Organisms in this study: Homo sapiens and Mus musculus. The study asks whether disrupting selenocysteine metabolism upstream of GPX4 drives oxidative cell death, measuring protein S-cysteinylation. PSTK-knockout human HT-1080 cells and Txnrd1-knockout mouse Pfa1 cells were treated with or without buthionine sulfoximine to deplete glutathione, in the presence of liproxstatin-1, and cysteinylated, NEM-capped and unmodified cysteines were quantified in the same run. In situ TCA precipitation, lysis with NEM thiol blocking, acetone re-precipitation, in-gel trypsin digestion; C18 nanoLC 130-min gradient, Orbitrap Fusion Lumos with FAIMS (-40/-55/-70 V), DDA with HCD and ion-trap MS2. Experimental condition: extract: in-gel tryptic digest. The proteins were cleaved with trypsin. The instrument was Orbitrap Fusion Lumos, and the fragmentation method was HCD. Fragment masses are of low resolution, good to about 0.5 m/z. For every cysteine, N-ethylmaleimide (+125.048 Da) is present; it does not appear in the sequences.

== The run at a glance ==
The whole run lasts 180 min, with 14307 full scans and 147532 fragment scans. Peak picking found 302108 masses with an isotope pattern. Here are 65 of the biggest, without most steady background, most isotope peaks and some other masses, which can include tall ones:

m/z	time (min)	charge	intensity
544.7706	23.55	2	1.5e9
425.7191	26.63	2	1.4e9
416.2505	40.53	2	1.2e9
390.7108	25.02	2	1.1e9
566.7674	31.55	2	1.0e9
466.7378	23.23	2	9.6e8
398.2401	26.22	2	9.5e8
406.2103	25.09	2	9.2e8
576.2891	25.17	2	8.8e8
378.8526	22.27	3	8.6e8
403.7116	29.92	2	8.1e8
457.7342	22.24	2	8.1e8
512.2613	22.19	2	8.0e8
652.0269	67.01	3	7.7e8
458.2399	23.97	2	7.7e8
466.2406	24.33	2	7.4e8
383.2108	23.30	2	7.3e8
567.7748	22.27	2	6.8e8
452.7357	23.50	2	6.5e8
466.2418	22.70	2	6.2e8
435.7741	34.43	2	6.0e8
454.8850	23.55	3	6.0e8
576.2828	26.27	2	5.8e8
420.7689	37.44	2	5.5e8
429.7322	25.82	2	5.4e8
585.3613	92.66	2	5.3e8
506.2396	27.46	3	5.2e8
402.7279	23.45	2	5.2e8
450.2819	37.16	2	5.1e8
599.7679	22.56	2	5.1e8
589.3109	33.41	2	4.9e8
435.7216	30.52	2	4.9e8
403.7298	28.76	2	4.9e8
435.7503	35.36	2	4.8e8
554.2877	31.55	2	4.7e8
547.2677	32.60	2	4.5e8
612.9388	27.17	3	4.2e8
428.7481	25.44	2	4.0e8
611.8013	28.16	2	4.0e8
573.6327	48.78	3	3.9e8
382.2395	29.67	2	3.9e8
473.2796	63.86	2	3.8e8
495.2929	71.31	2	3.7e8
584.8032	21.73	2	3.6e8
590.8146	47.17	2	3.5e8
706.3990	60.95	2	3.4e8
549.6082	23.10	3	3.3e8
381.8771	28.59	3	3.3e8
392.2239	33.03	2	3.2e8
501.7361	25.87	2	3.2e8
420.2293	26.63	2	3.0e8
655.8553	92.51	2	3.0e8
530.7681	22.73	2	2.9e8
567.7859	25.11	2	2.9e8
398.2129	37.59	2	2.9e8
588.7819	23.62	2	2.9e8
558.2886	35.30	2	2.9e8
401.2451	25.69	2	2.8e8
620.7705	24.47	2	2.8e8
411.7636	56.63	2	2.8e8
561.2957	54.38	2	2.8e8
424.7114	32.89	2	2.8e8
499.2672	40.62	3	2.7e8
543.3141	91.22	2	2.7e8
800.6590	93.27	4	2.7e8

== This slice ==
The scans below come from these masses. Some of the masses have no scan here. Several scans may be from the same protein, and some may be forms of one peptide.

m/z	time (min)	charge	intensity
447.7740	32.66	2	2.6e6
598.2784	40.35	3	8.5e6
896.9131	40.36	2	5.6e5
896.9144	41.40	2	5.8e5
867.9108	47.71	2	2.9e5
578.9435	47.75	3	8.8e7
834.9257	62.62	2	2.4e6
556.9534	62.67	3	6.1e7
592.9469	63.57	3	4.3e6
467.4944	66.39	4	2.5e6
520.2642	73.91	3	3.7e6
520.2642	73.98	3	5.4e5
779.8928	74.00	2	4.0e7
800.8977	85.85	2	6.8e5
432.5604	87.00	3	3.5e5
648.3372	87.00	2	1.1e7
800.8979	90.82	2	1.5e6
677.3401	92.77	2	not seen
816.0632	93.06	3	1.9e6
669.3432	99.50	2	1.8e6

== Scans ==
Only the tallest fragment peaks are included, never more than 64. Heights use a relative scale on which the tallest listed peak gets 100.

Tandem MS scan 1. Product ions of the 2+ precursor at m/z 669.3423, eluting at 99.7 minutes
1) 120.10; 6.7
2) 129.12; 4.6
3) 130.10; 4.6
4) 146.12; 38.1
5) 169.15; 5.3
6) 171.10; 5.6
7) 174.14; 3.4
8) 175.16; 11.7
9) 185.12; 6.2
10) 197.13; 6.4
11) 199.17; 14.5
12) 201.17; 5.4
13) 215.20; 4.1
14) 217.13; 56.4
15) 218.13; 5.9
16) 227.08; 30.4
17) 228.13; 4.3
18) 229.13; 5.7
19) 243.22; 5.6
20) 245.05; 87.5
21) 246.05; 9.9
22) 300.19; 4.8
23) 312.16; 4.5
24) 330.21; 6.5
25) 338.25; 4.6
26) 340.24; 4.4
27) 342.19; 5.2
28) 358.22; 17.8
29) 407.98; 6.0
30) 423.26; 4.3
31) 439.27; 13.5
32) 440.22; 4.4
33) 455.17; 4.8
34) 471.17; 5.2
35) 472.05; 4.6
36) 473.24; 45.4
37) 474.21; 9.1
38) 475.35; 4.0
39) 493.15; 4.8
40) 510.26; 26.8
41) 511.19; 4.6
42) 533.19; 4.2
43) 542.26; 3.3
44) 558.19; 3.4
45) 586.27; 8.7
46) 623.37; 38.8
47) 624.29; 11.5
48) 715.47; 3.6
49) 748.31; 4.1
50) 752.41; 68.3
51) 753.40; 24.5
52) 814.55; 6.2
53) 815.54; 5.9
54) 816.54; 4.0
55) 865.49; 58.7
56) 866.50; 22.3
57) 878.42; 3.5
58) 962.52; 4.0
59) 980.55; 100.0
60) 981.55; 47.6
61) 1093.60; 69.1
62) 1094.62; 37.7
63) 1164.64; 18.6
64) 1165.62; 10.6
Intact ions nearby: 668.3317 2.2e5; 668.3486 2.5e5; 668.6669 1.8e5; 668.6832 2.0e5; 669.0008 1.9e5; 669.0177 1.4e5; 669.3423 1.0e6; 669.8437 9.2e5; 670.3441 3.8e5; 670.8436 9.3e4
Peaks accounted for: 146.12 -> a1; 174.14 -> b1; 175.16 -> y1; 217.13 -> a2; 227.08 -> b2-18; 245.05 -> b2; 312.16 -> y5^2; 330.21 -> a3; 338.25 -> y2; 340.24 -> b3-18; 358.22 -> b3; 439.27 -> y3; 440.22 -> y3 isotope; 455.17 -> b4-18; 473.24 -> b4; 474.21 -> b4 isotope; 510.26 -> y4; 511.19 -> y4 isotope; 586.27 -> b5; 623.37 -> y5; 624.29 -> y5 isotope; 715.47 -> b6; 752.41 -> y6; 753.40 -> y6 isotope; 865.49 -> y7; 866.50 -> y7 isotope; 962.52 -> y8-18; 980.55 -> y8; 981.55 -> y8 isotope; 1093.60 -> y9; 1094.62 -> y9 isotope; 1164.64 -> y10; 1165.62 -> y10 isotope
Assignment: [Delta:H(2)C(2)]-M[Oxidation]ALDIEIATYR
Reliability: 90%
Also possible: none found
Source protein: Vimentin (VIM, P08670, Homo sapiens) (or a close relative)

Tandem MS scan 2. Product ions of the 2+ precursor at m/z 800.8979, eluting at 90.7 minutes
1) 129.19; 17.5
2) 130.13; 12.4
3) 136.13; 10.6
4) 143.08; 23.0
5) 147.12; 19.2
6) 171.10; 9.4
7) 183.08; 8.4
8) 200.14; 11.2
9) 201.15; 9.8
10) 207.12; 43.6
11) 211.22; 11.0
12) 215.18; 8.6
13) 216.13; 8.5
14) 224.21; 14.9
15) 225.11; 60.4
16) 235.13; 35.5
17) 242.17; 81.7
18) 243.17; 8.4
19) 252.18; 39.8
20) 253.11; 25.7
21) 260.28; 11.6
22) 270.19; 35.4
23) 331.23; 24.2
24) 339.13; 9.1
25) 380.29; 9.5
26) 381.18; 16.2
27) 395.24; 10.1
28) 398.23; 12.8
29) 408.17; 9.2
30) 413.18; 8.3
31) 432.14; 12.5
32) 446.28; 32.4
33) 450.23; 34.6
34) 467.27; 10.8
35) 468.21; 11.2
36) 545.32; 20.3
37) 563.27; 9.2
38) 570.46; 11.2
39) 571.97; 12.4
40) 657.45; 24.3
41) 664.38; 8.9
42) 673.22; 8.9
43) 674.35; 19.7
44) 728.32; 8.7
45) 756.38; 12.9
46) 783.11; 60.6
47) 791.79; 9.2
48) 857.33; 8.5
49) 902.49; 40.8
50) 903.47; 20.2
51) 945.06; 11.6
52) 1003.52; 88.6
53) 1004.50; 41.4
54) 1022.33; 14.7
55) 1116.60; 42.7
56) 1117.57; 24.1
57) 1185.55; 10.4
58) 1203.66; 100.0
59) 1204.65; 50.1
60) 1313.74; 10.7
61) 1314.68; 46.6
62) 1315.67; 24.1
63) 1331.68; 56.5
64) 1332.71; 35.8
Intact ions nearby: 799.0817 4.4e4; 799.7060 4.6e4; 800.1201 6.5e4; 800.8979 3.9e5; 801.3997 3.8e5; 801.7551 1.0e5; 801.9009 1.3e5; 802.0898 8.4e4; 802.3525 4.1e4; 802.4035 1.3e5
Peaks accounted for: 129.19 -> y1-18; 143.08 -> a1; 147.12 -> y1; 171.10 -> b1; 242.17 -> a2; 252.18 -> b2-18; 260.28 -> y2; 270.19 -> b2; 331.23 -> y3; 380.29 -> b3-18; 381.18 -> b3-17; 398.23 -> b3; 446.28 -> y4; 467.27 -> b4-18; 468.21 -> b4-17; 545.32 -> y5; 657.45 -> y6-17 or y11-18^2; 674.35 -> y6; 791.79 -> prec-18^2; 902.49 -> y7; 903.47 -> y7 isotope; 1003.52 -> y8; 1004.50 -> y8 isotope; 1116.60 -> y9; 1117.57 -> y9 isotope; 1203.66 -> y10; 1204.65 -> y10 isotope; 1314.68 -> y11-17; 1315.67 -> y11-17 isotope; 1331.68 -> y11; 1332.71 -> y11 isotope
Assignment: [Acetyl]-QVQSLTCEVDALK
Reliability: 70%
Also possible: none found
Source protein: Vimentin (VIM, P08670, Homo sapiens), if the peptide is right

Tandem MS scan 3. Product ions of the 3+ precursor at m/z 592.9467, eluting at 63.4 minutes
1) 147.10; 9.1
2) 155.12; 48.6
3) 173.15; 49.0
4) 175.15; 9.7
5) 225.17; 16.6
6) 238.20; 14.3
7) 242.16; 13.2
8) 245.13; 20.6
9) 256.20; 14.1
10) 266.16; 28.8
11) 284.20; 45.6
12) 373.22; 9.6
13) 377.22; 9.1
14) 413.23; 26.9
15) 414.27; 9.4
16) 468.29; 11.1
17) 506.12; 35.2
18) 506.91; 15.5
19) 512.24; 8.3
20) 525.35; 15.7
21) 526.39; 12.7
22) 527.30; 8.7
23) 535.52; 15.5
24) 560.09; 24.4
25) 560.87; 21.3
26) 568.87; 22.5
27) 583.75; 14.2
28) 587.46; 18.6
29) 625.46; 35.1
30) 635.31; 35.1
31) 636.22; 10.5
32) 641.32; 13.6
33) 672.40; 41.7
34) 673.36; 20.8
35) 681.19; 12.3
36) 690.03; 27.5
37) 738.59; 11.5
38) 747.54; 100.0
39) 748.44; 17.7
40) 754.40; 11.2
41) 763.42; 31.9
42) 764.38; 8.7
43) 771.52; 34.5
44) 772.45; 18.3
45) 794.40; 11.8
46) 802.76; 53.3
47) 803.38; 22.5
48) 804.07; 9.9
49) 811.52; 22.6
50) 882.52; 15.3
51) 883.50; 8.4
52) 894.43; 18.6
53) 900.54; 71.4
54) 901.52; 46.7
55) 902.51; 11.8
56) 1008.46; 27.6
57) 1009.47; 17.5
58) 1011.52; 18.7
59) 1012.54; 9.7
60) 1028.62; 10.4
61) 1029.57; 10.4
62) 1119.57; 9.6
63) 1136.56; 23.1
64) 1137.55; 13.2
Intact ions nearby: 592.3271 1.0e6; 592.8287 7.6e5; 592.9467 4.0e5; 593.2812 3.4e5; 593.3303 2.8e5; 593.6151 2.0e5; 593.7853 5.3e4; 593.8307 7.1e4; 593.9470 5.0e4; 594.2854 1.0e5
Peaks accounted for: 175.15 -> y1; 256.20 -> a2; 266.16 -> b2-18; 284.20 -> b2; 377.22 -> y3; 506.12 -> y4; 568.87 -> y9^2; 625.46 -> y10^2; 635.31 -> y5; 636.22 -> y5 isotope; 641.32 -> b5; 690.03 -> y11^2; 747.54 -> y12^2; 763.42 -> y6; 764.38 -> y6 isotope; 811.52 -> y13^2; 894.43 -> y7; 1008.46 -> y8; 1009.47 -> y8 isotope; 1136.56 -> y9; 1137.55 -> y9 isotope
Assignment: [Acetyl]-LQDEIQNMKEEMAR
Reliability: 75%
Also possible: none found
Source protein: Vimentin (VIM, P08670, Homo sapiens), if the peptide is right

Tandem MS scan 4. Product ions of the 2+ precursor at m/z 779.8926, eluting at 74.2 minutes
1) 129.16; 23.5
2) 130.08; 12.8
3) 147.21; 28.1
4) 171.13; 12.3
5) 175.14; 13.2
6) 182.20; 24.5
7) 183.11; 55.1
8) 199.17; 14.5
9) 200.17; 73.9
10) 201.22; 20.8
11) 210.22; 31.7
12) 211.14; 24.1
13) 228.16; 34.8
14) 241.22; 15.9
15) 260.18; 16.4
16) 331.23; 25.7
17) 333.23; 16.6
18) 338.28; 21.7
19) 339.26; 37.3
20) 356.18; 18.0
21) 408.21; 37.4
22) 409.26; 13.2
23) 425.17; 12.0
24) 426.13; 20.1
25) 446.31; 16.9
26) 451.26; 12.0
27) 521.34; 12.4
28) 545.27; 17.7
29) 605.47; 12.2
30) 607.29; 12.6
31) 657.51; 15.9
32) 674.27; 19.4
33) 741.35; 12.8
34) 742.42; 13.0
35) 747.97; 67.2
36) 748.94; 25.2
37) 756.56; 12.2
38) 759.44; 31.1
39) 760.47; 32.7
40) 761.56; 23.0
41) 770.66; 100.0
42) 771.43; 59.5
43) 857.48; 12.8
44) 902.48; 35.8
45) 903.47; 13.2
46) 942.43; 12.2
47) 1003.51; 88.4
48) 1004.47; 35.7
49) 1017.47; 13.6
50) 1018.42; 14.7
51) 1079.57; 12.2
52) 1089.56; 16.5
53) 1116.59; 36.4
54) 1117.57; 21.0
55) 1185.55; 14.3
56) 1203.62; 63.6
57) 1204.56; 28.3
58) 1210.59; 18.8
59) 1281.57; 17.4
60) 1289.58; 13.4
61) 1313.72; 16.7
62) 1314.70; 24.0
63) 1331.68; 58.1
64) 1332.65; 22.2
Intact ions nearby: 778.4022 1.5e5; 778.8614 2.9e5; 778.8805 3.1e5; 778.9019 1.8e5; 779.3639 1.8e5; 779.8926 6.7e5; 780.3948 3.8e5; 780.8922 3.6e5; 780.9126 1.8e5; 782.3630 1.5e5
Peaks accounted for: 129.16 -> y1-18; 147.21 -> y1; 200.17 -> a2; 210.22 -> b2-18; 228.16 -> b2; 260.18 -> y2; 331.23 -> y3; 338.28 -> b3-18; 339.26 -> b3-17; 356.18 -> b3; 425.17 -> b4-18; 426.13 -> b4-17; 446.31 -> y4; 545.27 -> y5; 674.27 -> y6; 770.66 -> prec-18^2; 857.48 -> a7; 902.48 -> y7; 903.47 -> y7 isotope; 1003.51 -> y8; 1004.47 -> y8 isotope; 1116.59 -> y9; 1117.57 -> y9 isotope; 1203.62 -> y10; 1204.56 -> y10 isotope; 1210.59 -> b10-18; 1281.57 -> b11-18; 1314.70 -> y11-17; 1331.68 -> y11; 1332.65 -> y11 isotope
Assignment: QVQSLTCEVDALK
Reliability: 99%
Also possible: none found
Source protein: Vimentin (VIM, P08670, Homo sapiens)

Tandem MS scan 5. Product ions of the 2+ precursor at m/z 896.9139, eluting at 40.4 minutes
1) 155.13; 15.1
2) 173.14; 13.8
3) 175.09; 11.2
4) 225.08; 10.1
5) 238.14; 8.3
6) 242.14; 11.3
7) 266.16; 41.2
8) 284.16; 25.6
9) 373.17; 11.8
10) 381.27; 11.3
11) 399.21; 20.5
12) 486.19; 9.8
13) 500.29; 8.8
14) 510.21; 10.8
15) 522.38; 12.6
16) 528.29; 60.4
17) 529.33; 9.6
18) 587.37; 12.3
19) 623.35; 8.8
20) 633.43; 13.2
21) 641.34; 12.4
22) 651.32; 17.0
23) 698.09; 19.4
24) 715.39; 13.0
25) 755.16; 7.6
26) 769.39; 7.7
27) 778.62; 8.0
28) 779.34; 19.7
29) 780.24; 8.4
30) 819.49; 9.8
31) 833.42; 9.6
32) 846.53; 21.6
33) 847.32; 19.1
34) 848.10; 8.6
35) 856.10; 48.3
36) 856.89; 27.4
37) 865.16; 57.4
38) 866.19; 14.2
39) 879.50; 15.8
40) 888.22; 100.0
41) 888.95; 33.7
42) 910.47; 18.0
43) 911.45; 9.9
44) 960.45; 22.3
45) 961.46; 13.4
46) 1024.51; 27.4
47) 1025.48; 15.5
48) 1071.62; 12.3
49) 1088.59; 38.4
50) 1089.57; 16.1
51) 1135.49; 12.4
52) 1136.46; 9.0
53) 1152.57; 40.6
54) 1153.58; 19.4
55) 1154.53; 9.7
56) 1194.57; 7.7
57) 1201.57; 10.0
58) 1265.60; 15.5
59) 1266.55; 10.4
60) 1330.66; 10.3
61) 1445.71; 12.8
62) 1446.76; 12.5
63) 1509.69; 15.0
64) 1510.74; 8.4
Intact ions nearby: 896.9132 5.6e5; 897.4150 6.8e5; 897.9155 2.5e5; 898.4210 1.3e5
Peaks accounted for: 175.09 -> y1; 266.16 -> b2-18; 284.16 -> b2; 381.27 -> b3-18; 399.21 -> b3; 500.29 -> a4; 510.21 -> b4-18; 522.38 -> y4; 528.29 -> b4; 529.33 -> b4 isotope; 623.35 -> b5-18; 641.34 -> b5; 651.32 -> y5; 698.09 -> y11^2; 755.16 -> y12^2; 769.39 -> b6; 779.34 -> y6; 780.24 -> y6 isotope; 819.49 -> y13^2; 888.22 -> prec-18^2; 910.47 -> y7; 911.45 -> y7 isotope; 1024.51 -> y8; 1025.48 -> y8 isotope; 1135.49 -> y9-17; 1136.46 -> y9-17 isotope; 1152.57 -> y9; 1153.58 -> y9 isotope; 1265.60 -> y10; 1266.55 -> y10 isotope; 1509.69 -> y12; 1510.74 -> y12 isotope
Assignment: [Acetyl]-LQDEIQNMKEEM[Oxidation]AR
Reliability: 85%
Also possible: none found
Source protein: Vimentin (VIM, P08670, Homo sapiens)

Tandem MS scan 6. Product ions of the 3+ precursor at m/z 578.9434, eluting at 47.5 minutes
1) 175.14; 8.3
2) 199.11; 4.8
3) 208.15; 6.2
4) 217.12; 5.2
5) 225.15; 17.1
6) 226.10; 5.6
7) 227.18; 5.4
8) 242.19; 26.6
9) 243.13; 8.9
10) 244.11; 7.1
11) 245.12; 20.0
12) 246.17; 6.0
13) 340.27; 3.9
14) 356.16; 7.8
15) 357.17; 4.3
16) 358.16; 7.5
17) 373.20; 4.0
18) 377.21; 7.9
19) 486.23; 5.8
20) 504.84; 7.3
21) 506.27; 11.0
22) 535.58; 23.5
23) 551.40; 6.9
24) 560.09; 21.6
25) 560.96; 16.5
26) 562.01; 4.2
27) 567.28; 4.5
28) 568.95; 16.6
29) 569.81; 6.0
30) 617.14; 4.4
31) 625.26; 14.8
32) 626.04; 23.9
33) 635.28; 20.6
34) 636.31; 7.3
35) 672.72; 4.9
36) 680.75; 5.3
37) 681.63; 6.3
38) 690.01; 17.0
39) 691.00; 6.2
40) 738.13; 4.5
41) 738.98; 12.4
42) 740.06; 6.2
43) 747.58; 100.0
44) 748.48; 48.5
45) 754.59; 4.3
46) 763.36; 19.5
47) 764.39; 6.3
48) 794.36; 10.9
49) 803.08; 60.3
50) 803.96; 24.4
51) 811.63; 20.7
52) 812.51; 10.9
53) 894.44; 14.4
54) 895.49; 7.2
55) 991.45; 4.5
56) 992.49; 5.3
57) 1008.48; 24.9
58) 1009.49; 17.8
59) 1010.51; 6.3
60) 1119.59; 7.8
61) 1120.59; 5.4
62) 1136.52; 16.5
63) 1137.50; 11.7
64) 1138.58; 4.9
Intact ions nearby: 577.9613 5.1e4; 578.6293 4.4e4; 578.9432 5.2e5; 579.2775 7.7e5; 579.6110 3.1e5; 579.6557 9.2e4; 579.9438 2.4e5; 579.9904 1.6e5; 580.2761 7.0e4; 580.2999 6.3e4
Peaks accounted for: 175.14 -> y1; 225.15 -> b2-17; 242.19 -> b2; 340.27 -> b3-17; 377.21 -> y3; 486.23 -> b4; 504.84 -> y8^2; 506.27 -> y4; 568.95 -> y9^2; 625.26 -> y10^2; 635.28 -> y5; 636.31 -> y5 isotope; 690.01 -> y11^2; 747.58 -> y12^2; 763.36 -> y6; 764.39 -> y6 isotope; 811.63 -> y13^2; 894.44 -> y7; 895.49 -> y7 isotope; 991.45 -> y8-17; 1008.48 -> y8; 1009.49 -> y8 isotope; 1136.52 -> y9; 1137.50 -> y9 isotope
Assignment: LQDEIQNMKEEMAR
Reliability: 99%
Also possible: none found
Source protein: Vimentin (VIM, P08670, Homo sapiens)

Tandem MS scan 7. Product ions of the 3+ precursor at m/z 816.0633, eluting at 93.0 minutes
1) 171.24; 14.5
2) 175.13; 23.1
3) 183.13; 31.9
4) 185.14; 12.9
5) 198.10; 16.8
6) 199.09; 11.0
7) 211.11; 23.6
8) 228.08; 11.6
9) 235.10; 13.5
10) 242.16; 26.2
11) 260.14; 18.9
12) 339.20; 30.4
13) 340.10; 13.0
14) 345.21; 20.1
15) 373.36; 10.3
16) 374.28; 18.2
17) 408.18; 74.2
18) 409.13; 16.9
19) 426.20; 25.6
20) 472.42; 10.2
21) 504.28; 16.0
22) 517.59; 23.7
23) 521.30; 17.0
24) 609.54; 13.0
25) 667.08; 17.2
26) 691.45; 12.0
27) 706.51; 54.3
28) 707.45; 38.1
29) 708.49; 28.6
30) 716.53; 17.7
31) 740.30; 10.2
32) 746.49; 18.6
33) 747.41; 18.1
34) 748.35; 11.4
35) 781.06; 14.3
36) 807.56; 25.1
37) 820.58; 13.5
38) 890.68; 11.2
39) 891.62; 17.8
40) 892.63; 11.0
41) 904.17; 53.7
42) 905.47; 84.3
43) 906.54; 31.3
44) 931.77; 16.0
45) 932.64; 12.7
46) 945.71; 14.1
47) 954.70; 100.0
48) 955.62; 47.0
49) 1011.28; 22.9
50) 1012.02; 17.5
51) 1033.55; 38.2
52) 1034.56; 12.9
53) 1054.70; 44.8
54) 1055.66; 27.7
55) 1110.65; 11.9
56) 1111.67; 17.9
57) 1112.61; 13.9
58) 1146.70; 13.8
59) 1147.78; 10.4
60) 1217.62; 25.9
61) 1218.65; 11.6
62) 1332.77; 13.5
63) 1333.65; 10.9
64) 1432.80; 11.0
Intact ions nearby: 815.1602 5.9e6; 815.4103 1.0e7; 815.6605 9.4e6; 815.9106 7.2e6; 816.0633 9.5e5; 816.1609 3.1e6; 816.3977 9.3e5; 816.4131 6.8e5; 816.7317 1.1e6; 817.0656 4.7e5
Peaks accounted for: 175.13 -> y1; 211.11 -> b2-17; 228.08 -> b2; 339.20 -> b3-18; 374.28 -> y6^2; 426.20 -> b4-18; 504.28 -> y4; 521.30 -> y14^3; 609.54 -> y11^2; 667.08 -> y12^2; 716.53 -> y13^2; 781.06 -> y14^2; 905.47 -> y8; 906.54 -> y8 isotope; 945.71 -> y16^2; 1033.55 -> y9; 1034.56 -> y9 isotope; 1146.70 -> y10; 1147.78 -> y10 isotope; 1217.62 -> y11; 1218.65 -> y11 isotope; 1332.77 -> y12; 1333.65 -> y12 isotope
Assignment: QVQ[Deamidated]SLTCEVDALKGTNESLER
Reliability: 45%
Also possible: Q[Deamidated]VQSLTCEVDALKGTNESLER, probability 35%; QVQSLTCEVDALKGTN[Deamidated]ESLER, probability 5%
Same sequence; the site is what is uncertain.
Source protein: Vimentin (VIM, P08670, Homo sapiens)

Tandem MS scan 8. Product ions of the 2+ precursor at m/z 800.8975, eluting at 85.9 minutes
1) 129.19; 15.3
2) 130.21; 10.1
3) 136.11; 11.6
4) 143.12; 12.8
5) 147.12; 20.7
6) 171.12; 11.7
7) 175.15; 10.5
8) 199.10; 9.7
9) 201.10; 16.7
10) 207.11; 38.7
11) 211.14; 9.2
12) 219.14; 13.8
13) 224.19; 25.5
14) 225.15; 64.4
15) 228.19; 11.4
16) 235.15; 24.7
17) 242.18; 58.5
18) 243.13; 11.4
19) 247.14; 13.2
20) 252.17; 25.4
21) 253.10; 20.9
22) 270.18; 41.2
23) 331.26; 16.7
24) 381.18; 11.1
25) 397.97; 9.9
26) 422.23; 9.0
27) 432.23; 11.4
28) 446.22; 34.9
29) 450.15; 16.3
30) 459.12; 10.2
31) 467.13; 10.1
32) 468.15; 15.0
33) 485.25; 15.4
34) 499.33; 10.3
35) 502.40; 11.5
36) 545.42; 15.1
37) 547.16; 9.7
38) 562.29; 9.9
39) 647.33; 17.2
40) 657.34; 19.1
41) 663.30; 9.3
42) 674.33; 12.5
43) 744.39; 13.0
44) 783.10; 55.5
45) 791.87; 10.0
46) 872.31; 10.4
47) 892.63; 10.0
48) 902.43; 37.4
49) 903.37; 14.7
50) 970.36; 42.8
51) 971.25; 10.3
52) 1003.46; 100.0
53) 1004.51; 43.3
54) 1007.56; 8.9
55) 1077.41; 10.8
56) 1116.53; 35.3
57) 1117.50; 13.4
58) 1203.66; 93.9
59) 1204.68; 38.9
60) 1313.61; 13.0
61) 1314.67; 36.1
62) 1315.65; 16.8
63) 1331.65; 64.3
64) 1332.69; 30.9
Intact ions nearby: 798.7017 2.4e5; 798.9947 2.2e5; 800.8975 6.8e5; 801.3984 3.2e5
Against scan 4, this peptide measures about 42.01 Da heavier. Shared peaks include scan 4's y4, y5, y6, y7, y8, y9, y10 and y11. Shifted by that mass: that scan's b2 to 270.18.
Peaks accounted for: 129.19 -> y1-18; 143.12 -> a1; 147.12 -> y1; 171.12 -> b1; 242.18 -> a2; 252.17 -> b2-18; 270.18 -> b2; 331.26 -> y3; 381.18 -> b3-17; 446.22 -> y4; 467.13 -> b4-18; 468.15 -> b4-17; 485.25 -> b4; 502.40 -> y8^2; 545.42 -> y5; 657.34 -> y6-17 or y11-18^2; 674.33 -> y6; 791.87 -> prec-18^2; 902.43 -> y7; 903.37 -> y7 isotope; 1003.46 -> y8; 1004.51 -> y8 isotope; 1116.53 -> y9; 1117.50 -> y9 isotope; 1203.66 -> y10; 1204.68 -> y10 isotope; 1313.61 -> y11-18 or a11; 1314.67 -> y11-17; 1315.65 -> y11-17 isotope; 1331.65 -> y11; 1332.69 -> y11 isotope
Assignment: [Acetyl]-QVQSLTCEVDALK
Reliability: 80%
Also possible: none found
Source protein: Vimentin (VIM, P08670, Homo sapiens), if the peptide is right

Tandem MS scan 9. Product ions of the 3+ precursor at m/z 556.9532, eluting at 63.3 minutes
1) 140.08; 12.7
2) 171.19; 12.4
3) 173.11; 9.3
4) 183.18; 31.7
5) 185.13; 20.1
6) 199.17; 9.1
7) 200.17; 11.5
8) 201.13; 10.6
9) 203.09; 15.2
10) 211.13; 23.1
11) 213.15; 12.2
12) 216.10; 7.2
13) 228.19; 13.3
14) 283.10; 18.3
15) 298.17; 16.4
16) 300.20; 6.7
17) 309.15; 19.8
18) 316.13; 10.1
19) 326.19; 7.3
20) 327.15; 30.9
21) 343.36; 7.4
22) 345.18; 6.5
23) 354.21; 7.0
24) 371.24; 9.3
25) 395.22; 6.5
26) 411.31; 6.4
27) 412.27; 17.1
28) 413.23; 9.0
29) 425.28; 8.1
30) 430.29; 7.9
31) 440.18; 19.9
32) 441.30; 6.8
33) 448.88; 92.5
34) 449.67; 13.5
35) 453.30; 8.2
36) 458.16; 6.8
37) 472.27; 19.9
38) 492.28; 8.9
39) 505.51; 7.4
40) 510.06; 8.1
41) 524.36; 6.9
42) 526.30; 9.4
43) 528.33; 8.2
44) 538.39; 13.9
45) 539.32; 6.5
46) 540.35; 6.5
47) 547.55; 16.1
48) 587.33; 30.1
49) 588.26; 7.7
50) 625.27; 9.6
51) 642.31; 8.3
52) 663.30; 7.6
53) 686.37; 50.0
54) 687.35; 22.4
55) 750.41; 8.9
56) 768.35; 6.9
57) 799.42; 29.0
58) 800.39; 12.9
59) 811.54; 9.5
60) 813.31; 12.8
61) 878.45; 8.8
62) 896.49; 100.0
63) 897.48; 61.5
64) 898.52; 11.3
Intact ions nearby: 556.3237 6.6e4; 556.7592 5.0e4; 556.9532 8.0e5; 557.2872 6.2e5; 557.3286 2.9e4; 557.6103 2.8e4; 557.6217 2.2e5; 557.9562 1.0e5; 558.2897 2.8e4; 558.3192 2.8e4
Peaks accounted for: 203.09 -> a2; 213.15 -> b2-18; 216.10 -> y2-18; 327.15 -> b3-18; 345.18 -> b3; 354.21 -> y3-17; 371.24 -> y3; 430.29 -> a4; 448.88 -> y8^2; 458.16 -> b4; 472.27 -> y4; 492.28 -> b9^2; 505.51 -> y9^2; 587.33 -> y5; 588.26 -> y5 isotope; 642.31 -> b6-18; 686.37 -> y6; 687.35 -> y6 isotope; 799.42 -> y7; 800.39 -> y7 isotope; 878.45 -> y8-18; 896.49 -> y8; 897.48 -> y8 isotope
Assignment: ETNLDSLPLVDTHSK
Reliability: 99%
Also possible: none found
Source protein: Vimentin (VIM, P08670, Homo sapiens)

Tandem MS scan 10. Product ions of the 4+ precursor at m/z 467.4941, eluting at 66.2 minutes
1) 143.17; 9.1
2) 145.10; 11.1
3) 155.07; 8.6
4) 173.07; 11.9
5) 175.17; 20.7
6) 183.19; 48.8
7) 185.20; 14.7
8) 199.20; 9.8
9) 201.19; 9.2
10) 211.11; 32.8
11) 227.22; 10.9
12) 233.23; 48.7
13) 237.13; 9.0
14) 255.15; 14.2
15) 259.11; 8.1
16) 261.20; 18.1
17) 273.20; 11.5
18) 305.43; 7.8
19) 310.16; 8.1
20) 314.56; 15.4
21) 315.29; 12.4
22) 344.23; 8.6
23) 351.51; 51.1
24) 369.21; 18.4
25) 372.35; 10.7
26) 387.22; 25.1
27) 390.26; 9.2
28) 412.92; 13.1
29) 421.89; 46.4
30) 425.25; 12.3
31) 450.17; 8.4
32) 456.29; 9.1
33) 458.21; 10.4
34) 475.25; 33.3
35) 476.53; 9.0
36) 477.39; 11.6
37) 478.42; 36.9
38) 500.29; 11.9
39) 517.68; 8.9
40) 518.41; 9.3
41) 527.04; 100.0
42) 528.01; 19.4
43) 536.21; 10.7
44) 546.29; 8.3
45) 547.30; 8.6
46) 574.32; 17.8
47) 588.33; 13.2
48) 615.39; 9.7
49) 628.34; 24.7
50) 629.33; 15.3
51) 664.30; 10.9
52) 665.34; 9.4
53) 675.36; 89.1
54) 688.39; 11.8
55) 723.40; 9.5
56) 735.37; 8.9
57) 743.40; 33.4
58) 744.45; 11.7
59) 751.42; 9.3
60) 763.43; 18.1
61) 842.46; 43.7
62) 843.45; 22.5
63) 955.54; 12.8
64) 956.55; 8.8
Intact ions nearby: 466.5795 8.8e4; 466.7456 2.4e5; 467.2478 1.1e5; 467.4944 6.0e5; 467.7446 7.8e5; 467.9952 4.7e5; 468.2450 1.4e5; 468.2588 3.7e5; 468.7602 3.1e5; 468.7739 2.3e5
Peaks accounted for: 175.17 -> y1; 255.15 -> b2-18; 273.20 -> b2; 351.51 -> y9^3; 372.35 -> y6^2 or y3-18; 387.22 -> b3; 390.26 -> y3; 421.89 -> y7^2; 478.42 -> y8^2; 500.29 -> b4; 527.04 -> y9^2; 615.39 -> b5; 628.34 -> y5; 743.40 -> y6; 744.45 -> y6 isotope; 842.46 -> y7; 843.45 -> y7 isotope; 955.54 -> y8; 956.55 -> y8 isotope
Assignment: [Acetyl]-ETNLDSLPLVDTHSKR
Reliability: 85%
Also possible: none found
Source protein: Vimentin (VIM, P08670, Homo sapiens)

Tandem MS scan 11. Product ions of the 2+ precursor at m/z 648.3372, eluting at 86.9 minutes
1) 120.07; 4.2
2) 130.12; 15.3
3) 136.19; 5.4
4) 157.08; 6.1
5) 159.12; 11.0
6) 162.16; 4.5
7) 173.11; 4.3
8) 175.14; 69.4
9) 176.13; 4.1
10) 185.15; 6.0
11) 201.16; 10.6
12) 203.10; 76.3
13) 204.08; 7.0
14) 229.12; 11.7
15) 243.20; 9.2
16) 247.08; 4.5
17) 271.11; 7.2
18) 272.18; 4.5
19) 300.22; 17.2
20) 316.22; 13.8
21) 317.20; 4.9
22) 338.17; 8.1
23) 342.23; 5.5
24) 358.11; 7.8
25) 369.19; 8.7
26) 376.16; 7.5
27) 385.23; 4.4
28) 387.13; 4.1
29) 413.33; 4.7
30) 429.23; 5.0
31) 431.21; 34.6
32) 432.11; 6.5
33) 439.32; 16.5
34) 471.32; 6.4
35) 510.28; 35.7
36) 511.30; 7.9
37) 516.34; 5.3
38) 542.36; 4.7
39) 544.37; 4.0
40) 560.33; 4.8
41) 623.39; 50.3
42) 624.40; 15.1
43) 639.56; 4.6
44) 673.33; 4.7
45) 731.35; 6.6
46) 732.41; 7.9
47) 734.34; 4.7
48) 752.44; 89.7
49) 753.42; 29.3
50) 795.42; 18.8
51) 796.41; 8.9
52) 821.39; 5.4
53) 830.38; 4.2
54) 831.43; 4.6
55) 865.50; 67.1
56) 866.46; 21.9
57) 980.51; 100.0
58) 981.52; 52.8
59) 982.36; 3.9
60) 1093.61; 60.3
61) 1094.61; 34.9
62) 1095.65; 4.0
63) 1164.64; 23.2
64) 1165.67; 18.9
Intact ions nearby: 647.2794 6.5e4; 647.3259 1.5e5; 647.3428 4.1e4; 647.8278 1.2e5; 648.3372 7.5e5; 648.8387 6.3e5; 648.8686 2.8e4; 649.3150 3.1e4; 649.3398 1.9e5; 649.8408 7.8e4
Compared with scan 1, this peptide measures about 42.01 Da lighter. Shared peaks include that scan's y3, y4, y5, y6, y7, y8, y9 and y10. Shifted by that mass: scan 1's b2 to 203.10, b3 to 316.22, b4 to 431.21, b5 to 544.37, b6 to 673.33.
Peaks accounted for: 136.19 -> Y immonium; 157.08 -> y1-18; 175.14 -> y1 or a2; 185.15 -> b2-18; 203.10 -> b2; 316.22 -> b3; 338.17 -> y2; 413.33 -> b4-18; 431.21 -> b4; 432.11 -> b4 isotope; 439.32 -> y3; 510.28 -> y4; 511.30 -> y4 isotope; 516.34 -> a5; 544.37 -> b5; 623.39 -> y5; 624.40 -> y5 isotope; 673.33 -> b6; 734.34 -> y6-18; 752.44 -> y6; 753.42 -> y6 isotope; 865.50 -> y7; 866.46 -> y7 isotope; 980.51 -> y8; 981.52 -> y8 isotope; 1093.61 -> y9; 1094.61 -> y9 isotope; 1164.64 -> y10; 1165.67 -> y10 isotope
Assignment: MALDIEIATYR
Reliability: 99%
Also possible: none found
Source protein: Vimentin (VIM, P08670, Homo sapiens) (or a close relative)

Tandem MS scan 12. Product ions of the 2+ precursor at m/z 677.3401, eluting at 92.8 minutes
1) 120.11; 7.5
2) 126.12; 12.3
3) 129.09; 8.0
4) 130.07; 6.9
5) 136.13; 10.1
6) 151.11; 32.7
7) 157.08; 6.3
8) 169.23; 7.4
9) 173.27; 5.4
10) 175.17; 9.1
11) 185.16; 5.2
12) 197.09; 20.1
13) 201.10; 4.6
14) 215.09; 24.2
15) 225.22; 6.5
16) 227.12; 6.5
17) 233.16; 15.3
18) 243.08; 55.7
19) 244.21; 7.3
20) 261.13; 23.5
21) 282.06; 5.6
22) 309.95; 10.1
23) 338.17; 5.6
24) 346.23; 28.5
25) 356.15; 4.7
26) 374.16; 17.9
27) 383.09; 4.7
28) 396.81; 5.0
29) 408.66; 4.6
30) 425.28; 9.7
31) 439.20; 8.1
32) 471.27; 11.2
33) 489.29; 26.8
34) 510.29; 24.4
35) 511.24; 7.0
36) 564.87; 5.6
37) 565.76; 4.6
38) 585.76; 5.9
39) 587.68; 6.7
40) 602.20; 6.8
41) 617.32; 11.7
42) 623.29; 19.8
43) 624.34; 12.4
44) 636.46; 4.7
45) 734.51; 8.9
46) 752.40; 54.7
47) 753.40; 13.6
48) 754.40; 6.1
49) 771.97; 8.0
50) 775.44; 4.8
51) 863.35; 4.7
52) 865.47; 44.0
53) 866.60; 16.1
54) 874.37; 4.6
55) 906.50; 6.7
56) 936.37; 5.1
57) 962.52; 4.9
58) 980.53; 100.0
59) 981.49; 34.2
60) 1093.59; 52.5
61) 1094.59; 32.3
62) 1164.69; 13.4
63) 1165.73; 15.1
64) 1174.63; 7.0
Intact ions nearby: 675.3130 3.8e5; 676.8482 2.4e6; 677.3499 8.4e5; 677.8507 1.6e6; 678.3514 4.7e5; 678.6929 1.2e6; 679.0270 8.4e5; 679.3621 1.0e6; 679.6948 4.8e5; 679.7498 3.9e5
Relative to scan 1, the neutral mass is about 16.00 Da heavier. Shared peaks include scan 1's y3, y4, y5, y6, y7, y8, y9 and y10. Moved by the same mass: that scan's b2 to 261.13, b3 to 374.16, b4 to 489.29, b5 to 602.20.
Peaks accounted for: 136.13 -> Y immonium; 157.08 -> y1-18; 175.17 -> y1; 233.16 -> a2; 243.08 -> b2-18; 261.13 -> b2; 338.17 -> y2; 346.23 -> a3; 356.15 -> b3-18; 374.16 -> b3; 439.20 -> y3; 471.27 -> b4-18; 489.29 -> b4; 510.29 -> y4; 511.24 -> y4 isotope; 602.20 -> b5; 623.29 -> y5; 752.40 -> y6; 753.40 -> y6 isotope; 865.47 -> y7; 866.60 -> y7 isotope; 962.52 -> y8-18; 980.53 -> y8; 981.49 -> y8 isotope; 1093.59 -> y9; 1094.59 -> y9 isotope; 1164.69 -> y10
Assignment: [Acetyl]-M[Oxidation]ALDIEIATYR
Reliability: 80%
Also possible: none found
Source protein: Vimentin (VIM, P08670, Homo sapiens) (or a close relative), if the peptide is right

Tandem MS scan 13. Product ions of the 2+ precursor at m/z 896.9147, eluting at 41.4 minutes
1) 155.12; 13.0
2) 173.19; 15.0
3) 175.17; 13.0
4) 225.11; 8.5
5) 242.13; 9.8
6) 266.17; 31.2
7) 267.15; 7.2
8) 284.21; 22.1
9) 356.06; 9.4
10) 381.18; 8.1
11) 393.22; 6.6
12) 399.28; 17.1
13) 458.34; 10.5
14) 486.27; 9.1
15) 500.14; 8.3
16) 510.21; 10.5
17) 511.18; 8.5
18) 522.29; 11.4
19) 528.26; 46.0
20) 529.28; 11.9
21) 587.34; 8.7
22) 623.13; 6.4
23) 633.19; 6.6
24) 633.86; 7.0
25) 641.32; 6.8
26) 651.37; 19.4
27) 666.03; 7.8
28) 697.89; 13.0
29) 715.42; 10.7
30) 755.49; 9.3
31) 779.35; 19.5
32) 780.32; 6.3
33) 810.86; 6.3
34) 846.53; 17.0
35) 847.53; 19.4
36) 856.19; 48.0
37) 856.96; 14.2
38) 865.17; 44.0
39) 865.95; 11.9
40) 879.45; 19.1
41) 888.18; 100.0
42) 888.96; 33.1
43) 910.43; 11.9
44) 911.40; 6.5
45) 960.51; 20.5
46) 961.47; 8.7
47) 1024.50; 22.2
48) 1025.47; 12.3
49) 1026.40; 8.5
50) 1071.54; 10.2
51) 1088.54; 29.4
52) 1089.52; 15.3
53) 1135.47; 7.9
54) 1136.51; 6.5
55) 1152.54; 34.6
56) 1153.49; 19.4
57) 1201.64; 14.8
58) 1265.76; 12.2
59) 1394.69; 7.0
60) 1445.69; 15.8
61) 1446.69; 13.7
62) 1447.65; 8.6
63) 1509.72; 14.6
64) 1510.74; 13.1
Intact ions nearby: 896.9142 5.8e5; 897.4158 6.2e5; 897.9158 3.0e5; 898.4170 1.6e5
The same precursor as scan 5. The peaks in common include scan 5's y6, y7, y8, y9, y10, y11^2, y12 and y12^2.
Peaks accounted for: 175.17 -> y1; 266.17 -> b2-18; 284.21 -> b2; 381.18 -> b3-18; 393.22 -> y3; 399.28 -> b3; 510.21 -> b4-18; 522.29 -> y4; 528.26 -> b4; 529.28 -> b4 isotope; 641.32 -> b5; 651.37 -> y5; 697.89 -> y11^2; 755.49 -> y12^2; 779.35 -> y6; 780.32 -> y6 isotope; 888.18 -> prec-18^2; 910.43 -> y7; 911.40 -> y7 isotope; 1024.50 -> y8; 1025.47 -> y8 isotope; 1135.47 -> y9-17; 1136.51 -> y9-17 isotope; 1152.54 -> y9; 1153.49 -> y9 isotope; 1265.76 -> y10; 1394.69 -> y11; 1509.72 -> y12; 1510.74 -> y12 isotope
Assignment: [Acetyl]-LQDEIQNMKEEM[Oxidation]AR
Reliability: 65%
Also possible: none found
Source protein: Vimentin (VIM, P08670, Homo sapiens), if the peptide is right

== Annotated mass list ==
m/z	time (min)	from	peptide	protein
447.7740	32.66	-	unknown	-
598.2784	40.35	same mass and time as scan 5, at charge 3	[Acetyl]-LQDEIQNMKEEM[Oxidation]AR	VIM
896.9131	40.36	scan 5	[Acetyl]-LQDEIQNMKEEM[Oxidation]AR	VIM
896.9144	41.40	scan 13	[Acetyl]-LQDEIQNMKEEM[Oxidation]AR (uncertain)	VIM, if the peptide is right
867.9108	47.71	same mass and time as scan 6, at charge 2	LQDEIQNMKEEMAR	VIM
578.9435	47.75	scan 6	LQDEIQNMKEEMAR	VIM
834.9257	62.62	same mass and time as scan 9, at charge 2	ETNLDSLPLVDTHSK	VIM
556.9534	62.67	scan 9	ETNLDSLPLVDTHSK	VIM
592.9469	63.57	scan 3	[Acetyl]-LQDEIQNMKEEMAR (uncertain)	VIM, if the peptide is right
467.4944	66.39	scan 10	[Acetyl]-ETNLDSLPLVDTHSKR	VIM
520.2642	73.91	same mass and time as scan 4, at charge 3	QVQSLTCEVDALK	VIM
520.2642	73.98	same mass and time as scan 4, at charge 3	QVQSLTCEVDALK	VIM
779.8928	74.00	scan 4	QVQSLTCEVDALK	VIM
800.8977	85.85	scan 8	[Acetyl]-QVQSLTCEVDALK (uncertain)	VIM, if the peptide is right
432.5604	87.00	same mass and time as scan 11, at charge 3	MALDIEIATYR	VIM (or a close relative)
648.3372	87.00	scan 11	MALDIEIATYR	VIM (or a close relative)
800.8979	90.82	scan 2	[Acetyl]-QVQSLTCEVDALK (uncertain)	VIM, if the peptide is right
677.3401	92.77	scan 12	[Acetyl]-M[Oxidation]ALDIEIATYR (uncertain)	VIM (or a close relative), if the peptide is right
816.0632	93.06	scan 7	QVQ[Deamidated]SLTCEVDALKGTNESLER (site uncertain)	VIM
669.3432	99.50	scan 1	[Delta:H(2)C(2)]-M[Oxidation]ALDIEIATYR	VIM (or a close relative)

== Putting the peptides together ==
- Scans 1, 4, 5, 6, 7, 9, 10 and 11: 6 peptides of Vimentin (VIM, P08670, Homo sapiens). These scans cover residues 322-342, 365-378, 391-401 and 425-440 of its 466 residues. 1 of the peptides could also come from a close relative. Scans 2, 3, 8, 12 and 13 may belong here too.